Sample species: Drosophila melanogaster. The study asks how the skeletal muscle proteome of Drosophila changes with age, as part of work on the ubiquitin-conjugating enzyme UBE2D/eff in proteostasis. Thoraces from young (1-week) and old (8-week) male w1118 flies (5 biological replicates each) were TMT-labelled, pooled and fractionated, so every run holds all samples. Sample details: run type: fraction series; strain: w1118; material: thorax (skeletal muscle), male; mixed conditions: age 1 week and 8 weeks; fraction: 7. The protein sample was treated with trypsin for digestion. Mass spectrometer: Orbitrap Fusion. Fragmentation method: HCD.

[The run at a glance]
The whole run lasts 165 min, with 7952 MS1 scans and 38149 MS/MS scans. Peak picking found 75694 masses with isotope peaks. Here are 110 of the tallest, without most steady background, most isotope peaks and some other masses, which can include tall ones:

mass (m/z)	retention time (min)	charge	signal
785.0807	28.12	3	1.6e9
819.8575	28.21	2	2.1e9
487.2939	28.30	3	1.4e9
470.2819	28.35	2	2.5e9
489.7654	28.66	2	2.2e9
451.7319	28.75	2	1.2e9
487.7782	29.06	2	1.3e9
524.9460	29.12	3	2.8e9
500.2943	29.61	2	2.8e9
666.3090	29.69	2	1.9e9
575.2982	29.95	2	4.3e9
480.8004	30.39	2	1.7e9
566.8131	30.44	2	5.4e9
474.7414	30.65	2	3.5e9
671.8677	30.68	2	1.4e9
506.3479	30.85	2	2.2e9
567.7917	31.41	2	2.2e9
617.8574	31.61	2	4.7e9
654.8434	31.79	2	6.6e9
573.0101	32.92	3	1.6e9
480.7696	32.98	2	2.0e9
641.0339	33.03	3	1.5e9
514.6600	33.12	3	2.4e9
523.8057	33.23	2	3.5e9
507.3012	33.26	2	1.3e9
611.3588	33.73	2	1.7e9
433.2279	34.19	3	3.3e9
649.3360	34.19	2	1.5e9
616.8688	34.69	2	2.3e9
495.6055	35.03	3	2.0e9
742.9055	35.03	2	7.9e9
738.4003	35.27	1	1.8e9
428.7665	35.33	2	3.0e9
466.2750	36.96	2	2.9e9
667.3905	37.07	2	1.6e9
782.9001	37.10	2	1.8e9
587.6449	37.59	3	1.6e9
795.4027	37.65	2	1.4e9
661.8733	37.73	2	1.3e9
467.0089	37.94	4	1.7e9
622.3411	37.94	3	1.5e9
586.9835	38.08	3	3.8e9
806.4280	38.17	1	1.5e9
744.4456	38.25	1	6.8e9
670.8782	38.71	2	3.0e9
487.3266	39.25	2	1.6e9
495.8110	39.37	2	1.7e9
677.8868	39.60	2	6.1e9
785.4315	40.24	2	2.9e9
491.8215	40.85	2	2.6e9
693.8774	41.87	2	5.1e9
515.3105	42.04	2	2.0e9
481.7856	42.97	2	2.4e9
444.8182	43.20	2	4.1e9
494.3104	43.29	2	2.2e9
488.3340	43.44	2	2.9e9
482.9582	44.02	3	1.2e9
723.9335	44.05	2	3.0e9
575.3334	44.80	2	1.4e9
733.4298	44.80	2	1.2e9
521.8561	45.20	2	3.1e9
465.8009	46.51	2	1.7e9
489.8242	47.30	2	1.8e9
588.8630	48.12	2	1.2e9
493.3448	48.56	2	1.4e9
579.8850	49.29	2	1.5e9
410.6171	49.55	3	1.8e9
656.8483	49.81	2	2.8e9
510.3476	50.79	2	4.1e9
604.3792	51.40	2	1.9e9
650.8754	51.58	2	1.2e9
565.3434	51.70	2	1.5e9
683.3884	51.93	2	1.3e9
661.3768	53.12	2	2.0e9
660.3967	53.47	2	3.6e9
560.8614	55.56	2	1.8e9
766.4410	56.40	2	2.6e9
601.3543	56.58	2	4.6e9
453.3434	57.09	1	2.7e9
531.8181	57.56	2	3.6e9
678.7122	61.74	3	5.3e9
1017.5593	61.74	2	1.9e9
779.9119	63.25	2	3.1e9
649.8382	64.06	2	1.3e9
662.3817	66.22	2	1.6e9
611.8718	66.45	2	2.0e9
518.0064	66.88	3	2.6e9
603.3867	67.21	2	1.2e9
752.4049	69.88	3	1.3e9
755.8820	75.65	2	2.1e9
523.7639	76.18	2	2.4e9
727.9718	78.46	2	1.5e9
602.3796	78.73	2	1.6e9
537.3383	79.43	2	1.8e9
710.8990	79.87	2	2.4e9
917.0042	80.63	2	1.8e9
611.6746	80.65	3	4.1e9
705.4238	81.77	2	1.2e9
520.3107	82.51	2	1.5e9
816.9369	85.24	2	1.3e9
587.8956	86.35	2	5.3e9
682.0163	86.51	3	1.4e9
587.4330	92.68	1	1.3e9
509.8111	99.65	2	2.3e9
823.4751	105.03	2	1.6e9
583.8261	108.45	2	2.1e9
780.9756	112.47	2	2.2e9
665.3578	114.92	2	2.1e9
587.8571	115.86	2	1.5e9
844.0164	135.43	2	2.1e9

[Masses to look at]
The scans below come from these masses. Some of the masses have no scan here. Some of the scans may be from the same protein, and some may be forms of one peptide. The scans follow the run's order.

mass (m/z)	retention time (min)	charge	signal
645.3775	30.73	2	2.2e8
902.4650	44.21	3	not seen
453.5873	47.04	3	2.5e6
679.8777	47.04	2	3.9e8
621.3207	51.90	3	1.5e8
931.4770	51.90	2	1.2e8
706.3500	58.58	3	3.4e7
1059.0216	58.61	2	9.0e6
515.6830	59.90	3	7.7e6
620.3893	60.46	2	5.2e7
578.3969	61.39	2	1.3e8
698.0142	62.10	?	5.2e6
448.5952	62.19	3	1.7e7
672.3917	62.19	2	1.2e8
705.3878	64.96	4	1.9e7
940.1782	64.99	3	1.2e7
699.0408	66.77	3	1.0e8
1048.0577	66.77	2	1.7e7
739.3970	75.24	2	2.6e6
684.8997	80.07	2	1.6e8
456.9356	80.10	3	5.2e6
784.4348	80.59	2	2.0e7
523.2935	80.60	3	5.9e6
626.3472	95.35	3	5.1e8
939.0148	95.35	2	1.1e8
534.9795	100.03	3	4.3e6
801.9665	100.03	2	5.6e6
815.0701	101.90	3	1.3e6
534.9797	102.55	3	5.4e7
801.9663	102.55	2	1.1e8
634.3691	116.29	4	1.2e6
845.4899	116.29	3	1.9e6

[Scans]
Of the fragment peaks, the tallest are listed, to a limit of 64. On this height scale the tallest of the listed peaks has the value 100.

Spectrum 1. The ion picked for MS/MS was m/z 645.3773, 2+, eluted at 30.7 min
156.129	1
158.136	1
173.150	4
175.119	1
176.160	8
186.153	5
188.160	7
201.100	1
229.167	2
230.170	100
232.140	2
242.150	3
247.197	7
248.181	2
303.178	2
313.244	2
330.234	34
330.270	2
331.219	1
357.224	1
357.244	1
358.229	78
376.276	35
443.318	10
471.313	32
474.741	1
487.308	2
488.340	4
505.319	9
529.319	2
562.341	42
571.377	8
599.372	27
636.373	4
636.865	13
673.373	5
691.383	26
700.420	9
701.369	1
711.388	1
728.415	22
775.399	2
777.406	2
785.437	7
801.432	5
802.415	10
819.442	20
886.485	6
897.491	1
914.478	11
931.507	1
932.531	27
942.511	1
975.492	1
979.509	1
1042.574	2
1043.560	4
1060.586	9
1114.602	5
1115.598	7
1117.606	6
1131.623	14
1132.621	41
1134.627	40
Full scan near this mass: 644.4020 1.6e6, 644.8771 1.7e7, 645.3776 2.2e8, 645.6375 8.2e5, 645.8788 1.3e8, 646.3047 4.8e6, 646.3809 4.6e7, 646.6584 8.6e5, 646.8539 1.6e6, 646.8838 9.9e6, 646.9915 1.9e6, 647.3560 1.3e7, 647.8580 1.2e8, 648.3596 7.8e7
Candidate sequences:
* [TMT6plex]-QLQEGEK[TMT6plex] (confident, 99%)
Source protein: phosphorylase kinase (PhKgamma-RA, D6W4T7)
Assigned peaks: 230.170 = tag ion, 358.229 = b1, 562.341 = y3, 376.276 = y1, 330.234 = a1, 471.313 = b2, 599.372 = b3, 932.531 = y6, 691.383 = y4, 728.415 = b4, 819.442 = y5, 636.865 = precursor-NH3++, 914.478 = b6, 443.318 = a2, 802.415 = y5-NH3, 505.319 = y2, 700.420 = a4, 571.377 = a3, 785.437 = b5, 886.485 = a6, 673.373 = y4-H2O, 801.432 = y5-H2O, 636.373 = precursor-H2O++, 242.150 = int LQ, 487.308 = y2-H2O, 711.388 = b4-NH3

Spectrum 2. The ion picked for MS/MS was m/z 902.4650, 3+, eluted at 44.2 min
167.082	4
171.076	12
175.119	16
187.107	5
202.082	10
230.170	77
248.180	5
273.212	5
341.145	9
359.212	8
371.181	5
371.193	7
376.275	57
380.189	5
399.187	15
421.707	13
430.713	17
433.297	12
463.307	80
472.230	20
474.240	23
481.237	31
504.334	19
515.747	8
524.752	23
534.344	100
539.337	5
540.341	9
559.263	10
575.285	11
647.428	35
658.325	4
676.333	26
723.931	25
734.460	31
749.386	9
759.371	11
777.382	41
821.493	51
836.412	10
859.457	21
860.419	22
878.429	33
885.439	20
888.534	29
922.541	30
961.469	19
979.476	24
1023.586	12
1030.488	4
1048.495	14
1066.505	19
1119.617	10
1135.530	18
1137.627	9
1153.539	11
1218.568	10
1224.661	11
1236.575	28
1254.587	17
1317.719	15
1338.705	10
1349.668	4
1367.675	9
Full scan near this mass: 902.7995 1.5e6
Candidate sequences:
* [TMT6plex]-EDTTTTTSSTLNSNTTSSLASK[TMT6plex] (confident, 99%)
Source protein: non-specific serine/threonine protein kinase (Srpk79D, M9NGC6)
Assigned peaks: 534.344 = y3, 463.307 = y2, 230.170 = tag ion, 376.275 = y1, 821.493 = y6, 777.382 = b5, 647.428 = y4, 878.429 = b6, 734.460 = y5, 922.541 = y7, 1236.575 = b10-H2O, 676.333 = b4, 979.476 = b7, 474.240 = b2, 860.419 = b6-H2O, 961.469 = b7-H2O, 1066.505 = b8, 1135.530 = b9-H2O, 1254.587 = b10, 1048.495 = b8-H2O, 1023.586 = y8, 575.285 = b3, 1153.539 = b9, 759.371 = b5-H2O, 1224.661 = y10, 1338.705 = y11, 202.082 = int NS, 1119.617 = y9-H2O, 1367.675 = b11, 1137.627 = y9, 749.386 = a5, 359.212 = b1, 1349.668 = b11-H2O, 658.325 = b4-H2O

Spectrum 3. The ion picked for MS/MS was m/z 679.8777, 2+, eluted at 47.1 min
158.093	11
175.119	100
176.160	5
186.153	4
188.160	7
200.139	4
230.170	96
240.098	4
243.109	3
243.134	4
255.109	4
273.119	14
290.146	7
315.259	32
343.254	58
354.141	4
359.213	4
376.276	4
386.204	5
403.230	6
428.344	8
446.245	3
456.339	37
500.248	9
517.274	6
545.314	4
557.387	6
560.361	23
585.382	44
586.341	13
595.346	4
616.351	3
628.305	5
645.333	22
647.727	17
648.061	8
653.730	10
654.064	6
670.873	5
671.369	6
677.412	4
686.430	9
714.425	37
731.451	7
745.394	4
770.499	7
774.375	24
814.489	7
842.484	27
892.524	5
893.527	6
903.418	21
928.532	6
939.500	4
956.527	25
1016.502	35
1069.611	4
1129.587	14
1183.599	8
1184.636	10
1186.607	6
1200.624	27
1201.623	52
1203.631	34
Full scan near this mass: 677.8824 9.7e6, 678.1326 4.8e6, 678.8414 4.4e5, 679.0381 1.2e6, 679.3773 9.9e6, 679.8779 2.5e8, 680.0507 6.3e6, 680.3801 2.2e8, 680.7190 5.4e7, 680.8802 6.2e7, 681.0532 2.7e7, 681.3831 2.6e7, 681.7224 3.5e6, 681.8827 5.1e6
Candidate sequences:
* [TMT6plex]-LIEEQNLDR (confident, 99%)
Source protein: Cytochrome c oxidase assembly factor 3, mitochondrial (Ccdc56, P0DKM0)
Assigned peaks: 175.119 = y1, 230.170 = tag ion, 343.254 = b1, 585.382 = b3, 714.425 = b4, 456.339 = b2, 1016.502 = y8, 315.259 = a1, 842.484 = b5, 956.527 = b6, 774.375 = y6, 645.333 = y5, 903.418 = y7, 273.119 = y2-NH3, 158.093 = y1-NH3, 1184.636 = b8, 686.430 = a4, 500.248 = y4-NH3, 428.344 = a2, 290.146 = y2, 814.489 = a5, 517.274 = y4, 557.387 = a3, 403.230 = y3, 928.532 = a6, 671.369 = precursor-NH3++, 386.204 = y3-NH3, 628.305 = y5-NH3, 670.873 = precursor-H2O++, 1069.611 = b7, 939.500 = b6-NH3, 243.134 = int IE, 243.109 = int QN

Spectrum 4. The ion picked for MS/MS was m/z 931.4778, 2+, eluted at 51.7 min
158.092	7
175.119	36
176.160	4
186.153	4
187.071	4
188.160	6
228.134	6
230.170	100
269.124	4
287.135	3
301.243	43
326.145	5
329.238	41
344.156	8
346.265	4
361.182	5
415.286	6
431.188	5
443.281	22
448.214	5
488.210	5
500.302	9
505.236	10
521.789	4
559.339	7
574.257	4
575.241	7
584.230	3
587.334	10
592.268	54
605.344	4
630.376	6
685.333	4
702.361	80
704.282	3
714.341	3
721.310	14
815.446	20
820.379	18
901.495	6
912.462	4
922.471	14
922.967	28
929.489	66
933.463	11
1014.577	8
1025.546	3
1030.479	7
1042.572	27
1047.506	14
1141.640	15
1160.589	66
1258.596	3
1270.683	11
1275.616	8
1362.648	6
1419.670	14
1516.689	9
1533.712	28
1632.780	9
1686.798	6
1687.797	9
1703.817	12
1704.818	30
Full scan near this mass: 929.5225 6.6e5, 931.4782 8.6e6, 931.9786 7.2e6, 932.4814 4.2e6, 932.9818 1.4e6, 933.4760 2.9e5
Candidate sequences:
* [TMT6plex]-VNGSDLNIVESGSGER (confident, 99%)
Source protein: SD22712p (CG5377, Q8MRU8)
Assigned peaks: 230.170 = tag ion, 702.361 = b5, 929.489 = b7, 1160.589 = y11, 592.268 = y6, 301.243 = a1, 329.238 = b1, 175.119 = y1, 1533.712 = y15, 922.967 = precursor-NH3++, 1042.572 = b8, 443.281 = b2, 815.446 = b6, 820.379 = y8, 1141.640 = b9, 1047.506 = y10, 721.310 = y7, 922.471 = precursor-H2O++, 1419.670 = y14, 933.463 = y9, 1270.683 = b10, 505.236 = y5, 587.334 = b4, 1516.689 = y15-NH3, 500.302 = b3, 344.156 = y3-NH3, 1014.577 = a8, 1275.616 = y12, 1030.479 = y10-NH3, 575.241 = y6-NH3, 559.339 = a4, 158.092 = y1-NH3, 1362.648 = y13, 228.134 = int LN, 901.495 = a7, 415.286 = a2, 431.188 = y4-NH3, 361.182 = y3, 448.214 = y4, 488.210 = y5-NH3, 912.462 = b7-NH3, 187.071 = int GE, 574.257 = y6-H2O, 685.333 = b5-NH3, 1258.596 = y12-NH3, 704.282 = y7-NH3, 287.135 = y2-NH3, 1025.546 = b8-NH3

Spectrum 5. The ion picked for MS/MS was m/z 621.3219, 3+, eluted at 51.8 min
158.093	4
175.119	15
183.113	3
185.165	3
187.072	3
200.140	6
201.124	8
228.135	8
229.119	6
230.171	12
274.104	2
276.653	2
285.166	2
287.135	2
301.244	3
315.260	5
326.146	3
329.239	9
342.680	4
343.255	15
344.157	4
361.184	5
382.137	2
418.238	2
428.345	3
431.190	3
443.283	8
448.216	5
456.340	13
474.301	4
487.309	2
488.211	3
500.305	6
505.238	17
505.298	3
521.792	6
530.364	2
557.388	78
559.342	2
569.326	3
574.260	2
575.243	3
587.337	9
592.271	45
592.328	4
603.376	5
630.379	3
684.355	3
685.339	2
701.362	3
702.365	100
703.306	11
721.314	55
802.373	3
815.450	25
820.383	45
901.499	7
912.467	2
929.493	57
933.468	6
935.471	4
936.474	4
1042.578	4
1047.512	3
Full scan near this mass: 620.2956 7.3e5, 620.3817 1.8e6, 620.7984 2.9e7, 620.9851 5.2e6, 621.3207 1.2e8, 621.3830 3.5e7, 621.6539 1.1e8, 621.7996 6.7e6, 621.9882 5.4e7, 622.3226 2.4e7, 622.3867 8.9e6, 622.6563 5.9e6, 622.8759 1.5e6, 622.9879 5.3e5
The same neutral mass as scan 4, in a different charge state and at about the same time. Recurring here: that scan's y3, y4, y5, y6, y7, y8, y9 and y10.
Candidate sequences:
* [TMT6plex]-VNGSDLNIVESGSGER (confident, 99%)
Source protein: SD22712p (CG5377, Q8MRU8)
Assigned peaks: 702.365 = b5, 929.493 = b7, 721.314 = y7, 592.271 = y6, 820.383 = y8, 815.450 = b6, 505.238 = y5, 175.119 = y1, 230.171 = tag ion, 703.306 = y7-H2O, 587.337 = b4, 329.239 = b1, 228.135 = int LN, 201.124 = int DL-CO, 443.283 = b2, 901.499 = a7, 200.140 = int LN-CO, 500.305 = b3, 229.119 = int DL, 933.468 = y9, 361.184 = y3, 448.216 = y4, 344.157 = y3-NH3, 1042.578 = b8, 158.093 = y1-NH3, 301.244 = a1, 684.355 = b5-H2O, 488.211 = y5-NH3, 575.243 = y6-NH3, 569.326 = b4-H2O, 431.190 = y4-NH3, 802.373 = y8-H2O, 1047.512 = y10, 187.072 = int GE, 912.467 = b7-NH3, 574.260 = y6-H2O, 559.342 = a4, 685.339 = b5-NH3, 274.104 = int ESG, 287.135 = y2-NH3

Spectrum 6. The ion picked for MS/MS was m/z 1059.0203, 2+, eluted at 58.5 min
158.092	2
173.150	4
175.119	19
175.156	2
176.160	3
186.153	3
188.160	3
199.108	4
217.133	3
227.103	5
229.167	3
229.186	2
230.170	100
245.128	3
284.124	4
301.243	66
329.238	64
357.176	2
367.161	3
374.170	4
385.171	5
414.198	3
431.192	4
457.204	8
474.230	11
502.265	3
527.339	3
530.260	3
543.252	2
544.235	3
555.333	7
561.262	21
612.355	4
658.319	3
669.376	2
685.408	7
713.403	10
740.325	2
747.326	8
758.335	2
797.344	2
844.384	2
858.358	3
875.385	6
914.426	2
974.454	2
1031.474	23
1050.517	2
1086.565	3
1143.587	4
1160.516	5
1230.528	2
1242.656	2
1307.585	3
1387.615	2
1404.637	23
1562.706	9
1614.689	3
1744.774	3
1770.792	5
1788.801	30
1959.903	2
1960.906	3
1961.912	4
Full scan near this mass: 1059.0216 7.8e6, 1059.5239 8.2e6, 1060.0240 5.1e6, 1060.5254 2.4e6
Candidate sequences:
* [TMT6plex]-VPEGTPFEGVQGESPSDR (confident, 99%)
Source protein: Glycogen-binding subunit 76A (Gbs-76A, Q9VVY3)
Assigned peaks: 230.170 = tag ion, 301.243 = a1, 329.238 = b1, 1788.801 = y17, 1404.637 = y13, 1031.474 = y10, 561.262 = y5, 175.119 = y1, 474.230 = y4, 713.403 = b5, 1562.706 = y15, 747.326 = y7, 457.204 = y4-NH3, 685.408 = a5, 555.333 = b3, 875.385 = y8, 227.103 = int PE, 385.171 = int PEGT, 1160.516 = y11, 1770.792 = y17-H2O, 284.124 = int PEG, 612.355 = b4, 199.108 = int TP, 431.192 = int PFEG, 374.170 = int PFE, 1143.587 = b9, 414.198 = int EGVQ, 530.260 = int PFEGV, 1086.565 = b8, 658.319 = int PFEGVQ, 544.235 = y5-NH3, 217.133 = int PF-CO, 1307.585 = y12, 858.358 = y8-NH3, 245.128 = int PF, 527.339 = a3, 974.454 = y9, 1242.656 = b10, 1387.615 = y13-NH3, 158.092 = y1-NH3, 543.252 = y5-H2O

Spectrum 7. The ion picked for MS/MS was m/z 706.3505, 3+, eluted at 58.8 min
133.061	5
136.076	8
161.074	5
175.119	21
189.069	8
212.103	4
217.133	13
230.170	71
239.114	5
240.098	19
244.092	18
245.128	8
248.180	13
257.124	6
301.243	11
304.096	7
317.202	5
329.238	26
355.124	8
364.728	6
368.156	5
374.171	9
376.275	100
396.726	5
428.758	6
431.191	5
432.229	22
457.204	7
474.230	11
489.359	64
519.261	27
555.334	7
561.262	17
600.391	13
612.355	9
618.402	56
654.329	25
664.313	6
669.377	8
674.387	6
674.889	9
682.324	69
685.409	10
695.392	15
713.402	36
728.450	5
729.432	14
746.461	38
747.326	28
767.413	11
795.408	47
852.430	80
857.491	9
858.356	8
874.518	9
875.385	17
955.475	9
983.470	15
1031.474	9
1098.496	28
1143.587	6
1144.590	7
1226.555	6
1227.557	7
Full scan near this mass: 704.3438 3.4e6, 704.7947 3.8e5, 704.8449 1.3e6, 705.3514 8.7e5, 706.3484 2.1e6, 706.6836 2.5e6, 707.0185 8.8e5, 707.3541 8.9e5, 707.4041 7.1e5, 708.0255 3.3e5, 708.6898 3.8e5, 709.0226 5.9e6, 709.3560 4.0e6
Same neutral mass as scan 6, at another charge and at about the same time. Shared peaks include scan 6's b5, b9, y1, y4, y5, y7, y8 and y10.
Candidate sequences:
* [TMT6plex]-VPEGTPFEGVQGESPSDR (confident, 99%)
Source protein: Glycogen-binding subunit 76A (Gbs-76A, Q9VVY3)
Assigned peaks: 230.170 = tag ion, 713.402 = b5, 747.326 = y7, 329.238 = b1, 175.119 = y1, 875.385 = y8, 561.262 = y5, 695.392 = b5-H2O, 474.230 = y4, 301.243 = a1, 685.409 = a5, 1031.474 = y10, 612.355 = b4, 374.171 = y7++, 858.356 = y8-NH3, 457.204 = y4-NH3, 555.334 = b3, 1144.590 = b9 iso1, 1143.587 = b9, 431.191 = int PFEG

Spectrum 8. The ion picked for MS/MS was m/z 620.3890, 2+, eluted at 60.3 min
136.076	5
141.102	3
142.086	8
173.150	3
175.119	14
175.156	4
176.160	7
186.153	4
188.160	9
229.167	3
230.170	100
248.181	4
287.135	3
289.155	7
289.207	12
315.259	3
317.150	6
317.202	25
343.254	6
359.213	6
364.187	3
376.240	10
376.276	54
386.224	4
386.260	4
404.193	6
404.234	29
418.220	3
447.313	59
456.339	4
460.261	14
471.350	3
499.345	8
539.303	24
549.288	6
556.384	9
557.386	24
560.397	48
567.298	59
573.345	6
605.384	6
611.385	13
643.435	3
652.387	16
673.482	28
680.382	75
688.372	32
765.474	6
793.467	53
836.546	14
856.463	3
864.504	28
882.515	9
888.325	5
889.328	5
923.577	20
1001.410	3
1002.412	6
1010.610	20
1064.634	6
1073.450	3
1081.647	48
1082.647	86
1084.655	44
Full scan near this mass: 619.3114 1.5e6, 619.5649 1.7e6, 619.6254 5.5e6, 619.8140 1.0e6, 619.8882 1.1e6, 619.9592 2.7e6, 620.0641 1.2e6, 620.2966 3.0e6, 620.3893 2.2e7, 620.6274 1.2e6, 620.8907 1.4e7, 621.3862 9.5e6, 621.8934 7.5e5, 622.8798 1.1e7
Candidate sequences:
* [TMT6plex]-SSYLLAK[TMT6plex] (confident, 99%)
Source protein: Dehydrogenase/reductase 4 (Dhrs4, Q9VRJ4)
Assigned peaks: 230.170 = tag ion, 680.382 = b4, 447.313 = y2, 567.298 = b3, 376.276 = y1, 793.467 = b5, 560.397 = y3, 404.234 = b2, 864.504 = b6, 673.482 = y4, 317.202 = b1, 539.303 = a3, 923.577 = y6, 652.387 = a4, 836.546 = y5, 611.385 = precursor-H2O++, 289.207 = a1, 376.240 = a2, 549.288 = b3-H2O, 765.474 = a5, 136.076 = imm Y, 386.224 = b2-H2O, 364.187 = int SYL

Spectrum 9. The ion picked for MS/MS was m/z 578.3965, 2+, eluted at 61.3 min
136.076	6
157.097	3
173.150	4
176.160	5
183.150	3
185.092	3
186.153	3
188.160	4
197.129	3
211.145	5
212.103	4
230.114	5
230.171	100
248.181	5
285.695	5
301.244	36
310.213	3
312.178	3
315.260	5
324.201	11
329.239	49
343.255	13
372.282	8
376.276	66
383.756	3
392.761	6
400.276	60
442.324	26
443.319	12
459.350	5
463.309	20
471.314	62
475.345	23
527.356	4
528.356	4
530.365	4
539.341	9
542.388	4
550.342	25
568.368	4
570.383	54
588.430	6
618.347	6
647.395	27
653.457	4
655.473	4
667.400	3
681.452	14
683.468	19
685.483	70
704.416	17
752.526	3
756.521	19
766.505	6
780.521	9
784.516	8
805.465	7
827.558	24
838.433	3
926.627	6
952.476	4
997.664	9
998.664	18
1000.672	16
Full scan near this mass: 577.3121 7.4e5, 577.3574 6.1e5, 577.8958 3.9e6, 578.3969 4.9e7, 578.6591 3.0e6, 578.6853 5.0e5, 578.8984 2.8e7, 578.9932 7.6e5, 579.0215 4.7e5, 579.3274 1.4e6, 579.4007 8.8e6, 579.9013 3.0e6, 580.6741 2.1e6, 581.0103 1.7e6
Candidate sequences:
* [TMT6plex]-VAAPLVK[TMT6plex] (confident, 99%)
Source protein: Ccp84Ae (Ccp84Ae, O97062)
Assigned peaks: 230.171 = tag ion, 685.483 = y4, 376.276 = y1, 471.314 = b3, 400.276 = b2, 329.239 = b1, 301.244 = a1, 827.558 = y6, 475.345 = y2, 756.521 = y5, 681.452 = b5, 443.319 = a3, 780.521 = b6, 372.282 = a2, 588.430 = y3, 211.145 = int PL, 653.457 = a5, 568.368 = b4, 310.213 = int PLV, 752.526 = a6, 183.150 = int PL-CO

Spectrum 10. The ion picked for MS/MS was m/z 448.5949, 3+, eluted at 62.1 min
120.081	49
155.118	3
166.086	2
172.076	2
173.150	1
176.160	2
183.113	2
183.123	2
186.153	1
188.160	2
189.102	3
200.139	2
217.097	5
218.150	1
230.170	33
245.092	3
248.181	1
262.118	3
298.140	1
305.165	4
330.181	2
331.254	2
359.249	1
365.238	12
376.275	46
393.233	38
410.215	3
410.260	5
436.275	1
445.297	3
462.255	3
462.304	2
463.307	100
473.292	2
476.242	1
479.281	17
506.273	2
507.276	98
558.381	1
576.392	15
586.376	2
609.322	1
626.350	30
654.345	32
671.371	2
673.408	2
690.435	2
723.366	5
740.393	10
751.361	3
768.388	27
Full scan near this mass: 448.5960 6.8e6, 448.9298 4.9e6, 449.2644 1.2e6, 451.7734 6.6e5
Candidate sequences:
* [TMT6plex]-YNFNISK[TMT6plex] (confident, 99%)
Source protein: Acetyl-coenzyme A synthetase (AcCoAS, Q9VP61)
Assigned peaks: 463.307 = y2, 507.276 = b2, 120.081 = imm F, 376.275 = y1, 393.233 = b1, 230.170 = tag ion, 654.345 = b3, 626.350 = a3, 768.388 = b4, 479.281 = a2, 576.392 = y3, 365.238 = a1, 740.393 = a4, 751.361 = b4-NH3, 445.297 = y2-H2O, 262.118 = int NF, 690.435 = y4, 673.408 = y4-NH3, 558.381 = y3-H2O, 359.249 = y1-NH3

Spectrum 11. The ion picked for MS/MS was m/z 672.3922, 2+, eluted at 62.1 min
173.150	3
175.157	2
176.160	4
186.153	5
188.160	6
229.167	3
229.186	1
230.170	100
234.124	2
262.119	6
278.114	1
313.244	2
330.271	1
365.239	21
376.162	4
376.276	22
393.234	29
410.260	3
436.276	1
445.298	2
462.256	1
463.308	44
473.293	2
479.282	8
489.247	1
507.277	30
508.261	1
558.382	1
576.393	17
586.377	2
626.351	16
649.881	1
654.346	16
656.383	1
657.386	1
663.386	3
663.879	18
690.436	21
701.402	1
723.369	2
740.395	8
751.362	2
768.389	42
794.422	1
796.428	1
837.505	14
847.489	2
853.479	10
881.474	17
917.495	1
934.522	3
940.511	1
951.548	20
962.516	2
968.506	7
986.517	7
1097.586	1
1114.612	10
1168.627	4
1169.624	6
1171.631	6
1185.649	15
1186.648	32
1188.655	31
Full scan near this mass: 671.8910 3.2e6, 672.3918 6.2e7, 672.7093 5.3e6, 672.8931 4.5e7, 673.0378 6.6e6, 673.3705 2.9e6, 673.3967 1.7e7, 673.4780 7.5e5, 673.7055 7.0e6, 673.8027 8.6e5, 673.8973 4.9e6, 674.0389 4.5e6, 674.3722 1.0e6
Same neutral mass as scan 10, in a different charge state and at about the same time. The peaks in common include scan 10's b1, b2, b3, b4, y1, y2, y3 and y4.
Candidate sequences:
* [TMT6plex]-YNFNISK[TMT6plex] (confident, 99%)
Source protein: Acetyl-coenzyme A synthetase (AcCoAS, Q9VP61)
Assigned peaks: 230.170 = tag ion, 463.308 = y2, 768.389 = b4, 507.277 = b2, 393.234 = b1, 376.276 = y1, 690.436 = y4, 365.239 = a1, 951.548 = y6, 663.879 = precursor-NH3++, 576.393 = y3, 881.474 = b5, 654.346 = b3, 626.351 = a3, 837.505 = y5, 853.479 = a5, 740.395 = a4, 479.282 = a2, 968.506 = b6, 262.119 = int NF, 376.162 = int NFN, 934.522 = y6-NH3, 663.386 = precursor-H2O++, 234.124 = int NF-CO, 445.298 = y2-H2O, 751.362 = b4-NH3, 558.382 = y3-H2O, 940.511 = a6, 489.247 = int NFNI

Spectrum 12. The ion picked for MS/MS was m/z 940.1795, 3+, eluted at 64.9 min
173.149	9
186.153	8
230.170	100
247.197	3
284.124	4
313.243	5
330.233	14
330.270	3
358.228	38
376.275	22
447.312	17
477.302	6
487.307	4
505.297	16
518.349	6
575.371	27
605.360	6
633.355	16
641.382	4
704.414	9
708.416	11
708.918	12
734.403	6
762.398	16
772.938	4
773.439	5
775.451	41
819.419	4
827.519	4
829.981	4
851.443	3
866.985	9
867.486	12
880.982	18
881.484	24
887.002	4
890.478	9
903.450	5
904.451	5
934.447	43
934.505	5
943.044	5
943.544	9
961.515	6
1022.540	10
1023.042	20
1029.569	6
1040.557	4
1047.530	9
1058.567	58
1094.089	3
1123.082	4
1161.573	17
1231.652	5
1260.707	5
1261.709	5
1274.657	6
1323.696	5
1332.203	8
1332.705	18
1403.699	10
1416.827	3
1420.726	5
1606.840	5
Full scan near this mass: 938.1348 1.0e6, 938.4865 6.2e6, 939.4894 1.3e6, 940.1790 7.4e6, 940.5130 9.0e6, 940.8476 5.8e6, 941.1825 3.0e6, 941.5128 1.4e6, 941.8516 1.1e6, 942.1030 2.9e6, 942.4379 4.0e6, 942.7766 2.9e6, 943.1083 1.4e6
Candidate sequences:
* [TMT6plex]-QFQEGDINIEK[TMT6plex]PADAEGAAK[TMT6plex] (confident, 99%)
Source protein: Acyl-CoA binding protein 5 (Acbp5, Q9VSP9)
Assigned peaks: 230.170 = tag ion, 1058.567 = y9, 934.447 = b6, 775.451 = y6, 358.228 = b1, 575.371 = y4, 881.484 = b11++ iso1, 376.275 = y1, 1023.042 = b14++ iso1, 880.982 = b11++, 1161.573 = b8, 447.312 = y2, 633.355 = b3, 762.398 = b4, 505.297 = b2, 330.233 = a1, 708.918 = y10++ iso1, 708.416 = y10++, 1403.699 = b10, 1022.540 = b14++, 1047.530 = b7, 943.544 = y14++ iso1, 704.414 = y5, 890.478 = y7, 518.349 = y3, 961.515 = y8, 477.302 = a2, 1274.657 = b9, 734.403 = a4, 605.360 = a3, 934.505 = precursor-NH3+++, 943.044 = y14++, 773.439 = y11++ iso1, 819.419 = b5, 487.307 = int EK[TMT6plex], 284.124 = int PAD, 641.382 = int K[TMT6plex]PAD, 1040.557 = y9-H2O, 772.938 = y11++

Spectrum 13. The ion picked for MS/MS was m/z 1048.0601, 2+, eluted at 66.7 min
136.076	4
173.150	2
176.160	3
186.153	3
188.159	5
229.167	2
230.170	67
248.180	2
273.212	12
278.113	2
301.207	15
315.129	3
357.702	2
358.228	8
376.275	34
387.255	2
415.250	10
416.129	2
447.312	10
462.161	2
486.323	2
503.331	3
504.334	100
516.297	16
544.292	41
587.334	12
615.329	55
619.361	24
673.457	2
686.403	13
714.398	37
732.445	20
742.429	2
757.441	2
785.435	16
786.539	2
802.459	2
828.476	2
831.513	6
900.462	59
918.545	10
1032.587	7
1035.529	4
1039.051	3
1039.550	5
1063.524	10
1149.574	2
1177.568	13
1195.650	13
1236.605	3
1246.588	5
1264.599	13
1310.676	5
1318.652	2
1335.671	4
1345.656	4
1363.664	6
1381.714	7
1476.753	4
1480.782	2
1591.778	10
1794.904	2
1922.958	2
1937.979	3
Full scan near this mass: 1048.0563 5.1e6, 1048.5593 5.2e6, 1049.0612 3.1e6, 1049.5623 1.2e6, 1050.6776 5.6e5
Candidate sequences:
* [TMT6plex]-AGGEAVADYNSVIDGAK[TMT6plex] (confident, 99%)
Source protein: Peroxisomal multifunctional enzyme type 2 (Mfe2, Q9VXJ0)
Assigned peaks: 504.334 = y3, 230.170 = tag ion, 900.462 = b8, 615.329 = b5, 544.292 = b4, 714.398 = b6, 376.275 = y1, 619.361 = y4, 732.445 = y5, 785.435 = b7, 516.297 = a4, 301.207 = b1, 686.403 = a6, 1177.568 = b10, 1195.650 = y9, 1264.599 = b11, 587.334 = a5, 273.212 = a1, 447.312 = y2, 415.250 = b3, 1591.778 = b14, 1063.524 = b9, 918.545 = y7, 358.228 = b2, 1032.587 = y8, 1381.714 = y11, 1363.664 = b12, 831.513 = y6, 1246.588 = b11-H2O, 1039.550 = precursor-NH3++, 1310.676 = y10, 1476.753 = b13, 136.076 = imm Y, 1345.656 = b12-H2O, 1335.671 = a12, 1035.529 = a9, 1236.605 = a11, 1039.051 = precursor-H2O++, 315.129 = int GGEA, 1480.782 = y12, 387.255 = a3, 278.113 = int YN, 486.323 = y3-H2O, 757.441 = a7, 1149.574 = a10, 1794.904 = y16

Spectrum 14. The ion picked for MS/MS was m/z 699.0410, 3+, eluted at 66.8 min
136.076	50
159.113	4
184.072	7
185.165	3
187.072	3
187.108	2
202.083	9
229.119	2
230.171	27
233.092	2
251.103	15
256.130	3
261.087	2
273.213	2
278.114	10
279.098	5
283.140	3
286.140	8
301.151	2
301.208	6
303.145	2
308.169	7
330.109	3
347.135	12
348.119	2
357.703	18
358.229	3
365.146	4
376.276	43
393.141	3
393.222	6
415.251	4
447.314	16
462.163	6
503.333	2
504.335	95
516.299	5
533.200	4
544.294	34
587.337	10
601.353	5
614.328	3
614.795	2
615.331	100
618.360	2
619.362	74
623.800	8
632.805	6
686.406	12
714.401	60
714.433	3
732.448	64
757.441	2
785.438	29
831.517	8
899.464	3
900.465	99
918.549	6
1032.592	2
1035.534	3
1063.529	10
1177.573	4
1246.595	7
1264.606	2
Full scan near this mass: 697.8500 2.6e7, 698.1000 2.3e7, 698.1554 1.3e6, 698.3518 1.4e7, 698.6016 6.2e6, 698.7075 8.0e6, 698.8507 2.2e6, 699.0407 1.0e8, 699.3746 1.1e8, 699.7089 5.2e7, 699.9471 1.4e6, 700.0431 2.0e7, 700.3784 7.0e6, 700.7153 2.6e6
The same neutral mass as scan 13, at another charge and at about the same time. The peaks in common include that scan's y1, y2, y3, y4, y5, y6, y7 and y8.
Candidate sequences:
* [TMT6plex]-AGGEAVADYNSVIDGAK[TMT6plex] (confident, 99%)
Source protein: Peroxisomal multifunctional enzyme type 2 (Mfe2, Q9VXJ0)
Assigned peaks: 615.331 = b5, 900.465 = b8, 504.335 = y3, 619.362 = y4, 732.448 = y5, 714.401 = b6, 136.076 = imm Y, 376.276 = y1, 544.294 = b4, 785.438 = b7, 230.171 = tag ion, 447.314 = y2, 251.103 = int DY-CO, 686.406 = a6, 347.135 = int YNS-H2O, 1063.529 = b9, 278.114 = int YN, 587.337 = a5, 202.083 = int NS, 286.140 = int VAD, 831.517 = y6, 184.072 = int NS-H2O, 1246.595 = b11-H2O, 301.208 = b1, 918.549 = y7, 279.098 = int DY, 516.299 = a4, 601.353 = y4-H2O, 159.113 = int SV-CO, 365.146 = int YNS, 415.251 = b3, 1177.573 = b10, 714.433 = y5-H2O, 187.072 = int GE, 358.229 = b2, 393.141 = int DYN, 283.140 = int NSV-H2O, 1035.534 = a9, 229.119 = int ID, 757.441 = a7, 1032.592 = y8, 187.108 = int SV, 301.151 = int NSV, 273.213 = a1, 1264.606 = b11

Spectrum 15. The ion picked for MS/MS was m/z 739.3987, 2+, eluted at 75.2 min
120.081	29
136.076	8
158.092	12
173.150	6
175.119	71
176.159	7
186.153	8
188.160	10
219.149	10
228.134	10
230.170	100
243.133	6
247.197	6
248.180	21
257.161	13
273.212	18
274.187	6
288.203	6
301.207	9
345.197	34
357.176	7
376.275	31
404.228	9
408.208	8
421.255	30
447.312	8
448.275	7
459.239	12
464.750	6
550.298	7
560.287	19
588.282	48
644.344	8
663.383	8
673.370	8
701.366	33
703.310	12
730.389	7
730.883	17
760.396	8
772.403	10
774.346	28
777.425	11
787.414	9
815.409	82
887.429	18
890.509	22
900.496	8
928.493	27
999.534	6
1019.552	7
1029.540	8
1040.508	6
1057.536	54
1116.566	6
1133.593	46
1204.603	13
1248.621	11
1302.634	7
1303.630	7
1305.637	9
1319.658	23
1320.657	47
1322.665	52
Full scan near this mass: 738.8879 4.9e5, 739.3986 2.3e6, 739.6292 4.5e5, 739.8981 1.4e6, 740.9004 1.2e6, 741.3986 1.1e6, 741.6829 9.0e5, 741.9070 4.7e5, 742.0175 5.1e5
Candidate sequences:
* [TMT6plex]-DNELNLEFVR (confident, 99%)
Source protein: rRNA methyltransferase 3, mitochondrial (CG14100, Q9VW14)
Assigned peaks: 230.170 = tag ion, 815.409 = b5, 175.119 = y1, 1057.536 = b7, 588.282 = b3, 1133.593 = y9, 345.197 = b1, 701.366 = b4, 421.255 = y3, 120.081 = imm F, 928.493 = b6, 890.509 = y7, 560.287 = a3, 730.883 = precursor-NH3++, 1204.603 = b8, 257.161 = y2-NH3, 158.092 = y1-NH3, 459.239 = b2, 777.425 = y6, 228.134 = int LN, 404.228 = y3-NH3, 787.414 = a5, 673.370 = a4, 900.496 = a6, 663.383 = y5, 760.396 = y6-NH3, 1029.540 = a7, 357.176 = int NEL, 550.298 = y4, 730.389 = precursor-H2O++, 1019.552 = y8, 274.187 = y2, 1040.508 = b7-NH3, 243.133 = int EL, 1116.566 = y9-NH3

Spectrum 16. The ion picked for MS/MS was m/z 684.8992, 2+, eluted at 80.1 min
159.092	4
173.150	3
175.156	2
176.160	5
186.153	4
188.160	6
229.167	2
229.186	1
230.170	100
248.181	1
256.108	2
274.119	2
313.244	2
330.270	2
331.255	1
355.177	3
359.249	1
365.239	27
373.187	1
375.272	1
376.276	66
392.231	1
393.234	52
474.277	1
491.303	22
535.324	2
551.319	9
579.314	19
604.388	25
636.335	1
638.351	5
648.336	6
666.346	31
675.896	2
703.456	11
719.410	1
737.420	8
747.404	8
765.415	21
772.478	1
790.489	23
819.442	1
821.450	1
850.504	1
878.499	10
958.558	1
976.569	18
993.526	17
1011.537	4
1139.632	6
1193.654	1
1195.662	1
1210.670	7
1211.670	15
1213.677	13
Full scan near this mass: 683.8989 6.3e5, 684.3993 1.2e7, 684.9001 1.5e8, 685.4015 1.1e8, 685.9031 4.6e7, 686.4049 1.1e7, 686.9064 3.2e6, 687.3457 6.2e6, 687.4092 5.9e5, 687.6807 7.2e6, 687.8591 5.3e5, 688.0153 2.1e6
Candidate sequences:
* [TMT6plex]-YWSVIDK[TMT6plex] (confident, 99%)
Source protein: Acetyl-coenzyme A synthetase (AcCoAS, Q9VP61)
Assigned peaks: 230.170 = tag ion, 376.276 = y1, 393.234 = b1, 666.346 = b3, 365.239 = a1, 604.388 = y3, 790.489 = y5, 491.303 = y2, 765.415 = b4, 579.314 = b2, 976.569 = y6, 993.526 = b6, 703.456 = y4, 878.499 = b5, 551.319 = a2, 737.420 = a4, 747.404 = b4-H2O, 648.336 = b3-H2O, 638.351 = a3, 159.092 = imm W, 355.177 = int WSV-H2O, 675.896 = precursor-H2O++, 274.119 = int WS, 256.108 = int WS-H2O, 850.504 = a5, 772.478 = y5-H2O, 359.249 = y1-NH3, 958.558 = y6-H2O, 474.277 = y2-NH3, 373.187 = int WSV

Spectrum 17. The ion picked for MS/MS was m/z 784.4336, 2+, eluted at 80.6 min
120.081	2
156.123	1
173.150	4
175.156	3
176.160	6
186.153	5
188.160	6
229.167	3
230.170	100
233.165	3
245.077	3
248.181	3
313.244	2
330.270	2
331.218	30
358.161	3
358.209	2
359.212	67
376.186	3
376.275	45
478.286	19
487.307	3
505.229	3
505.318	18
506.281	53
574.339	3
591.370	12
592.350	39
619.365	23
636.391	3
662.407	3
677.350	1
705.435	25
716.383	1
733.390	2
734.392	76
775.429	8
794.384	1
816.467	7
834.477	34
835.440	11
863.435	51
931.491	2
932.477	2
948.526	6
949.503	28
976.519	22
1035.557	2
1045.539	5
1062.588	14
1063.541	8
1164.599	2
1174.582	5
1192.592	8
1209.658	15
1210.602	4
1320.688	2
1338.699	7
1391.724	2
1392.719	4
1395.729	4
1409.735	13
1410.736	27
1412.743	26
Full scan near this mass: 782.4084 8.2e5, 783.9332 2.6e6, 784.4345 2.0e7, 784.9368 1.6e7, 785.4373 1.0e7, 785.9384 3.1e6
Candidate sequences:
* [TMT6plex]-EFIDELSEK[TMT6plex] (confident, 99%)
Source protein: SD07787p (Mipep, Q8T8Q1)
Assigned peaks: 230.170 = tag ion, 734.392 = b4, 359.212 = b1, 506.281 = b2, 863.435 = b5, 376.275 = y1, 592.350 = y3, 834.477 = y5, 331.218 = a1, 949.503 = y6, 705.435 = y4, 619.365 = b3, 976.519 = b6, 478.286 = a2, 505.318 = y2, 1209.658 = y8, 1062.588 = y7, 591.370 = a3, 835.440 = a5, 1063.541 = b7, 1192.592 = b8, 775.429 = precursor-H2O++, 816.467 = y5-H2O, 948.526 = a6, 1045.539 = b7-H2O, 1174.582 = b8-H2O, 358.161 = int IDE, 376.186 = int FID, 505.229 = int FIDE, 245.077 = int DE, 574.339 = y3-H2O, 487.307 = y2-H2O, 1164.599 = a8, 1035.557 = a7, 931.491 = y6-H2O, 120.081 = imm F, 932.477 = y6-NH3, 716.383 = b4-H2O

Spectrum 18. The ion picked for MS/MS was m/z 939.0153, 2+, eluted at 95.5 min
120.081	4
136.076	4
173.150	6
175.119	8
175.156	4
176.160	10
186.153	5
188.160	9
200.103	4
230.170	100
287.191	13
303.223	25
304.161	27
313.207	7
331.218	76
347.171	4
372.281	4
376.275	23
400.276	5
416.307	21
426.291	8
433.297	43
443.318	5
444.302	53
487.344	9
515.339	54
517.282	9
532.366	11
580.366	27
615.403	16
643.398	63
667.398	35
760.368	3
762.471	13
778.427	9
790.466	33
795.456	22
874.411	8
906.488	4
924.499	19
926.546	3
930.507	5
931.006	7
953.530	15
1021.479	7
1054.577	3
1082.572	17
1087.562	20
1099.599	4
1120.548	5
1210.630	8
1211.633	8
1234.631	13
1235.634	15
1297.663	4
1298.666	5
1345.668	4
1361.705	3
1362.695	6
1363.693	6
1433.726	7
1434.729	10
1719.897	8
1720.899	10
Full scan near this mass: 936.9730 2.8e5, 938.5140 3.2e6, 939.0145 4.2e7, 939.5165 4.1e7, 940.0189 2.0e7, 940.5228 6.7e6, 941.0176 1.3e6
Candidate sequences:
* [TMT6plex]-TIAQFYEQSFGK[TMT6plex] (confident, 99%)
Source protein: Annexin B9 (AnxB9, P22464)
Assigned peaks: 230.170 = tag ion, 331.218 = b1, 643.398 = b4, 515.339 = b3, 444.302 = b2, 433.297 = y2, 667.398 = y4, 790.466 = b5, 580.366 = y3, 303.223 = a1, 376.275 = y1, 795.456 = y5, 416.307 = a2, 1087.562 = y7, 924.499 = y6, 1082.572 = b7, 615.403 = a4, 953.530 = b6, 1235.634 = y8 iso1, 1234.631 = y8, 762.471 = a5, 1434.729 = y10 iso1, 778.427 = y5-NH3, 487.344 = a3, 1211.633 = b8 iso1, 426.291 = b2-H2O, 1210.630 = b8, 931.006 = precursor-NH3++ iso1, 1433.726 = y10, 1363.693 = y9 iso1, 1362.695 = y9, 1298.666 = b9 iso1, 930.507 = precursor-NH3++, 120.081 = imm F, 136.076 = imm Y, 906.488 = y6-H2O, 200.103 = int AQ, 1345.668 = y9-NH3, 1297.663 = b9, 347.171 = int AQF, 1054.577 = a7

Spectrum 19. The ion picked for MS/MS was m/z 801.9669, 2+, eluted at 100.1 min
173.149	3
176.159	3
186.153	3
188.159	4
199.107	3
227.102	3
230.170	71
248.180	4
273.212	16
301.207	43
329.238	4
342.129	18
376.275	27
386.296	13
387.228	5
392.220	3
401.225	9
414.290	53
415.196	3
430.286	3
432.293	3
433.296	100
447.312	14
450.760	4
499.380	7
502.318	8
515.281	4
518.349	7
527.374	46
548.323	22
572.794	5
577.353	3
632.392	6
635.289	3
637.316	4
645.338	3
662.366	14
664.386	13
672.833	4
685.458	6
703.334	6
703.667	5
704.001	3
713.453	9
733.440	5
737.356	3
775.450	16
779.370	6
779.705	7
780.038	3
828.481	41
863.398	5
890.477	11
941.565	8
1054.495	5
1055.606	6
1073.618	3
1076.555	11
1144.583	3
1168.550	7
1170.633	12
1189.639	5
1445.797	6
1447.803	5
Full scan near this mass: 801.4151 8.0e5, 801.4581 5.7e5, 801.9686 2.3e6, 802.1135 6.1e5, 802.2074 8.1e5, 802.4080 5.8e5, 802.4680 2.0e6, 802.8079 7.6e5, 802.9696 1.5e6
Candidate sequences:
* [TMT6plex]-ALLWDLNDGK[TMT6plex] (confident, 99%)
Source protein: Small ribosomal subunit protein RACK1 (Rack1, O18640)
Assigned peaks: 433.296 = y2, 230.170 = tag ion, 414.290 = b2, 527.374 = b3, 301.207 = b1, 828.481 = b5, 376.275 = y1, 548.323 = y3, 775.450 = y5, 273.212 = a1, 662.366 = y4, 386.296 = a2, 1170.633 = b8, 1076.555 = y7, 890.477 = y6, 713.453 = b4, 941.565 = b6, 499.380 = a3, 685.458 = a4, 1055.606 = b7, 1189.639 = y8, 645.338 = y4-NH3, 415.196 = int LWD

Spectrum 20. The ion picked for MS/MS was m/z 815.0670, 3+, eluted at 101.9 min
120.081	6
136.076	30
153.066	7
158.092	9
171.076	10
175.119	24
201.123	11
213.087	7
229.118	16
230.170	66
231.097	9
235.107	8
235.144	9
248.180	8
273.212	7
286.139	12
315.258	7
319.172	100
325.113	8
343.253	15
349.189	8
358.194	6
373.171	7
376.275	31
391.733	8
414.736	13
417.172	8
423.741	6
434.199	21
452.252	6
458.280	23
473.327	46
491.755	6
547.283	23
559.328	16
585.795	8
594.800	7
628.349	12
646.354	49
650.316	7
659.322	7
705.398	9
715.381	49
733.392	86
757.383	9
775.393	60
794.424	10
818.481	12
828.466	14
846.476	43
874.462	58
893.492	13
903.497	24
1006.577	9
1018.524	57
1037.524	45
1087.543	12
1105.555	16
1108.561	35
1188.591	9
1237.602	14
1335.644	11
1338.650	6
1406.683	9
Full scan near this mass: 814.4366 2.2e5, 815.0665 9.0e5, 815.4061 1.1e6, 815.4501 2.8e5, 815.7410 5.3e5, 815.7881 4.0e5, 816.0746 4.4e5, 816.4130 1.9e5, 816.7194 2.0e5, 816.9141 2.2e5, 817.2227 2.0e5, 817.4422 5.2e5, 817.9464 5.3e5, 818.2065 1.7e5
Candidate sequences:
* [TMT6plex]-IDTSSLGDSTEAYVEVLDGSR (fairly confident, 90%)
Source protein: Transcription elongation factor SPT6 (Spt6, Q9W420)
Assigned peaks: 319.172 = y3, 733.392 = b5, 230.170 = tag ion, 775.393 = y7, 874.462 = y8, 1018.524 = b8, 715.381 = b5-H2O, 646.354 = b4, 1037.524 = y9, 846.476 = b6, 1108.561 = y10, 136.076 = imm Y, 175.119 = y1, 903.497 = b7, 458.280 = b2, 547.283 = y5, 434.199 = y4, 1105.555 = b9, 559.328 = b3, 229.118 = int VE, 343.253 = b1, 1237.602 = y11, 828.466 = b6-H2O, 818.481 = a6, 628.349 = b4-H2O, 1087.543 = b9-H2O, 286.139 = int LGD, 201.123 = int SL, 1335.644 = b11, 705.398 = a5, 231.097 = int TE, 1188.591 = b10-H2O, 158.092 = y1-NH3, 1406.683 = b12, 757.383 = y7-H2O, 417.172 = y4-NH3, 235.107 = int AY, 315.258 = a1, 213.087 = int TE-H2O, 373.171 = int SLGD, 1338.650 = y12

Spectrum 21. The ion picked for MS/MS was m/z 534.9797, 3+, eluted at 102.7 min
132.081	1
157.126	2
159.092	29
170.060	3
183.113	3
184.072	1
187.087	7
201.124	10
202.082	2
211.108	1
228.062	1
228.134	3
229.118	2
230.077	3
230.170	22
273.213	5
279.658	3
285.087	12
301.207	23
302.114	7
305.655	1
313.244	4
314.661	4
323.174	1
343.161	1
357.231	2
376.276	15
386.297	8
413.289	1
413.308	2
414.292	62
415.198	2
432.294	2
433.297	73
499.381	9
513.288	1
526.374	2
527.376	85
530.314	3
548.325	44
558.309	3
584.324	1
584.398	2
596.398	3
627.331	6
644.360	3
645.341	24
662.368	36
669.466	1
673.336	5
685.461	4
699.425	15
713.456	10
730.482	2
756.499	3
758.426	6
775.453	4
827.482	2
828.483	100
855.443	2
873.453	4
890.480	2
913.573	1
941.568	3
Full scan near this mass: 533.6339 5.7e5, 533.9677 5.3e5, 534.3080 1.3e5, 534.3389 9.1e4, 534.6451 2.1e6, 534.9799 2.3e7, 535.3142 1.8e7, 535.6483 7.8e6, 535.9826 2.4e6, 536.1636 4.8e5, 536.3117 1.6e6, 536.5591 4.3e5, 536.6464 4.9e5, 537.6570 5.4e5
The same neutral mass as scan 19, in a different charge state, but 3 min later. Shared peaks include that scan's b5, b6, y1, y2, y3, y4, y5 and y6.
Candidate sequences:
* [TMT6plex]-ALLWDLNDGK[TMT6plex] (confident, 99%)
Source protein: Small ribosomal subunit protein RACK1 (Rack1, O18640)
Assigned peaks: 828.483 = b5, 527.376 = b3, 433.297 = y2, 414.292 = b2, 548.325 = y3, 662.368 = y4, 159.092 = imm W, 645.341 = y4-NH3, 301.207 = b1, 230.170 = tag ion, 376.276 = y1, 201.124 = int DL-CO, 713.456 = b4, 499.381 = a3, 386.297 = a2, 302.114 = int WD, 758.426 = y5-NH3, 273.213 = a1, 685.461 = a4, 873.453 = y6-NH3, 775.453 = y5, 941.568 = b6, 530.314 = y3-H2O, 230.077 = int ND, 228.134 = int LN, 644.360 = y4-H2O, 890.480 = y6, 229.118 = int DL, 202.082 = int ND-CO, 415.198 = int LWD, 343.161 = int DLN, 913.573 = a6, 323.174 = y4-NH3++

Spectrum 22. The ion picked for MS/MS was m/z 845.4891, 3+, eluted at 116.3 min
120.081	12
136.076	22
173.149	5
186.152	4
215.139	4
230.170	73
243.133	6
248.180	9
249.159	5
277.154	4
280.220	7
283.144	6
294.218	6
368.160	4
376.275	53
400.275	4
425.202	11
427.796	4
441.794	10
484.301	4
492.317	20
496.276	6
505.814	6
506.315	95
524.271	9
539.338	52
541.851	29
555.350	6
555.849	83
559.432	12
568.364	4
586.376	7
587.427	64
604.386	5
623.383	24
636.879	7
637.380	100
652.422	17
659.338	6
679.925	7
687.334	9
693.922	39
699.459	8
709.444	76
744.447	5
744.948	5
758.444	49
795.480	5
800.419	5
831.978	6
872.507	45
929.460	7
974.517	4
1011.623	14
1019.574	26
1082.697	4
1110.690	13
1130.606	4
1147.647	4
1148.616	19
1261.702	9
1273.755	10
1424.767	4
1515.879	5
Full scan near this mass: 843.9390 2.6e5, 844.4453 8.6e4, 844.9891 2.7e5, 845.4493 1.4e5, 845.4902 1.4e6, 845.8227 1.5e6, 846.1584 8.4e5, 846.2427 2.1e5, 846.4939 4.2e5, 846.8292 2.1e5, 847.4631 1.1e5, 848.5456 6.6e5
Candidate sequences:
* [TMT6plex]-K[TMT6plex]PPTEVYLEFYGLYK[TMT6plex] (confident, 99%)
Source protein: Acyl-CoA binding protein 5 (Acbp5, Q9VSP9)
Assigned peaks: 637.380 = b7++, 506.315 = b5++, 555.849 = b6++, 709.444 = y4, 230.170 = tag ion, 587.427 = b1, 376.275 = y1, 539.338 = y2, 758.444 = b9++, 872.507 = y5, 693.922 = b8++, 1019.574 = y6, 136.076 = imm Y, 1148.616 = y7, 652.422 = y3, 1011.623 = b5, 1110.690 = b6, 559.432 = a1, 120.081 = imm F, 425.202 = int PPTE, 1273.755 = b7, 441.794 = b4++, 687.334 = int PPTEVY, 1261.702 = y8, 524.271 = int PPTEV, 831.978 = b10++, 243.133 = int LE, 294.218 = b1++, 249.159 = int YL-CO, 1515.879 = b9, 974.517 = y14++, 277.154 = int YL, 1424.767 = y9, 1130.606 = y7-H2O, 368.160 = int FYG, 215.139 = int LE-CO, 1082.697 = a6

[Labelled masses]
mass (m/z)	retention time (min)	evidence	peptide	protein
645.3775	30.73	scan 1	[TMT6plex]-QLQEGEK[TMT6plex]	PhKgamma-RA
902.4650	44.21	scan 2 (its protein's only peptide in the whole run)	[TMT6plex]-EDTTTTTSSTLNSNTTSSLASK[TMT6plex]	Srpk79D (rests on one peptide)
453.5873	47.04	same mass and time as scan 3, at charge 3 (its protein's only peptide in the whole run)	[TMT6plex]-LIEEQNLDR	Ccdc56 (rests on one peptide)
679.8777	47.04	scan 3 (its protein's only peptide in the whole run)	[TMT6plex]-LIEEQNLDR	Ccdc56 (rests on one peptide)
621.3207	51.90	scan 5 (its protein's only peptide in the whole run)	[TMT6plex]-VNGSDLNIVESGSGER	SD22712p (Q8MRU8) (rests on one peptide)
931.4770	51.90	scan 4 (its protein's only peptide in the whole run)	[TMT6plex]-VNGSDLNIVESGSGER	SD22712p (Q8MRU8) (rests on one peptide)
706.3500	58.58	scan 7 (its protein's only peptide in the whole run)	[TMT6plex]-VPEGTPFEGVQGESPSDR	Gbs-76A (rests on one peptide)
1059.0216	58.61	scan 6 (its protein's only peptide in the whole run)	[TMT6plex]-VPEGTPFEGVQGESPSDR	Gbs-76A (rests on one peptide)
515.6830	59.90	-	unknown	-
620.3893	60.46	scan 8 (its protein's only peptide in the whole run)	[TMT6plex]-SSYLLAK[TMT6plex]	Dhrs4 (rests on one peptide)
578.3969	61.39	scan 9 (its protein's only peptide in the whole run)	[TMT6plex]-VAAPLVK[TMT6plex]	Ccp84Ae (rests on one peptide)
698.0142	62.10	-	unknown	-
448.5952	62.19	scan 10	[TMT6plex]-YNFNISK[TMT6plex]	AcCoAS
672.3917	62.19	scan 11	[TMT6plex]-YNFNISK[TMT6plex]	AcCoAS
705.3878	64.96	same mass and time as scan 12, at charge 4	[TMT6plex]-QFQEGDINIEK[TMT6plex]PADAEGAAK[TMT6plex]	Acbp5
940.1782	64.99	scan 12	[TMT6plex]-QFQEGDINIEK[TMT6plex]PADAEGAAK[TMT6plex]	Acbp5
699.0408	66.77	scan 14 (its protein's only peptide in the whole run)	[TMT6plex]-AGGEAVADYNSVIDGAK[TMT6plex]	Mfe2 (rests on one peptide)
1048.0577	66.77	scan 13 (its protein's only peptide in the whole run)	[TMT6plex]-AGGEAVADYNSVIDGAK[TMT6plex]	Mfe2 (rests on one peptide)
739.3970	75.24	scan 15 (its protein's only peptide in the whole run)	[TMT6plex]-DNELNLEFVR	CG14100 (rests on one peptide)
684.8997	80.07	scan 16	[TMT6plex]-YWSVIDK[TMT6plex]	AcCoAS
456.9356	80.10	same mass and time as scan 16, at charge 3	[TMT6plex]-YWSVIDK[TMT6plex]	AcCoAS
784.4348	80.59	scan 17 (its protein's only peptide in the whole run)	[TMT6plex]-EFIDELSEK[TMT6plex]	Mipep (rests on one peptide)
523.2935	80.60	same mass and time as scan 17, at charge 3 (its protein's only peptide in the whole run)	[TMT6plex]-EFIDELSEK[TMT6plex]	Mipep (rests on one peptide)
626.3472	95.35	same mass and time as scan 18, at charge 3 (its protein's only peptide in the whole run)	[TMT6plex]-TIAQFYEQSFGK[TMT6plex]	AnxB9 (rests on one peptide)
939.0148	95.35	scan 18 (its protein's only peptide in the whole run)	[TMT6plex]-TIAQFYEQSFGK[TMT6plex]	AnxB9 (rests on one peptide)
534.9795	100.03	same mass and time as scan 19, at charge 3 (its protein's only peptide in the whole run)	[TMT6plex]-ALLWDLNDGK[TMT6plex]	Rack1 (rests on one peptide)
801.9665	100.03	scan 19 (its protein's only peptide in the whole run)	[TMT6plex]-ALLWDLNDGK[TMT6plex]	Rack1 (rests on one peptide)
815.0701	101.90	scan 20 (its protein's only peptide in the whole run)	[TMT6plex]-IDTSSLGDSTEAYVEVLDGSR	Spt6 (rests on one peptide)
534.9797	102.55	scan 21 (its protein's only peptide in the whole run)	[TMT6plex]-ALLWDLNDGK[TMT6plex]	Rack1 (rests on one peptide)
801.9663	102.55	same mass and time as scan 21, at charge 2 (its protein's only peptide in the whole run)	[TMT6plex]-ALLWDLNDGK[TMT6plex]	Rack1 (rests on one peptide)
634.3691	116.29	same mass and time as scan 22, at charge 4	[TMT6plex]-K[TMT6plex]PPTEVYLEFYGLYK[TMT6plex]	Acbp5
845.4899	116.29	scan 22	[TMT6plex]-K[TMT6plex]PPTEVYLEFYGLYK[TMT6plex]	Acbp5

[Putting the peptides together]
- Scans 10, 11 and 16: 2 peptides of Acetyl-coenzyme A synthetase (AcCoAS, Q9VP61). These scans cover residues 62-68 and 363-369 of its 670 residues.
- Scans 12 and 22: 2 peptides of Acyl-CoA binding protein 5 (Acbp5, Q9VSP9). These scans cover residues 17-51 of its 82 residues.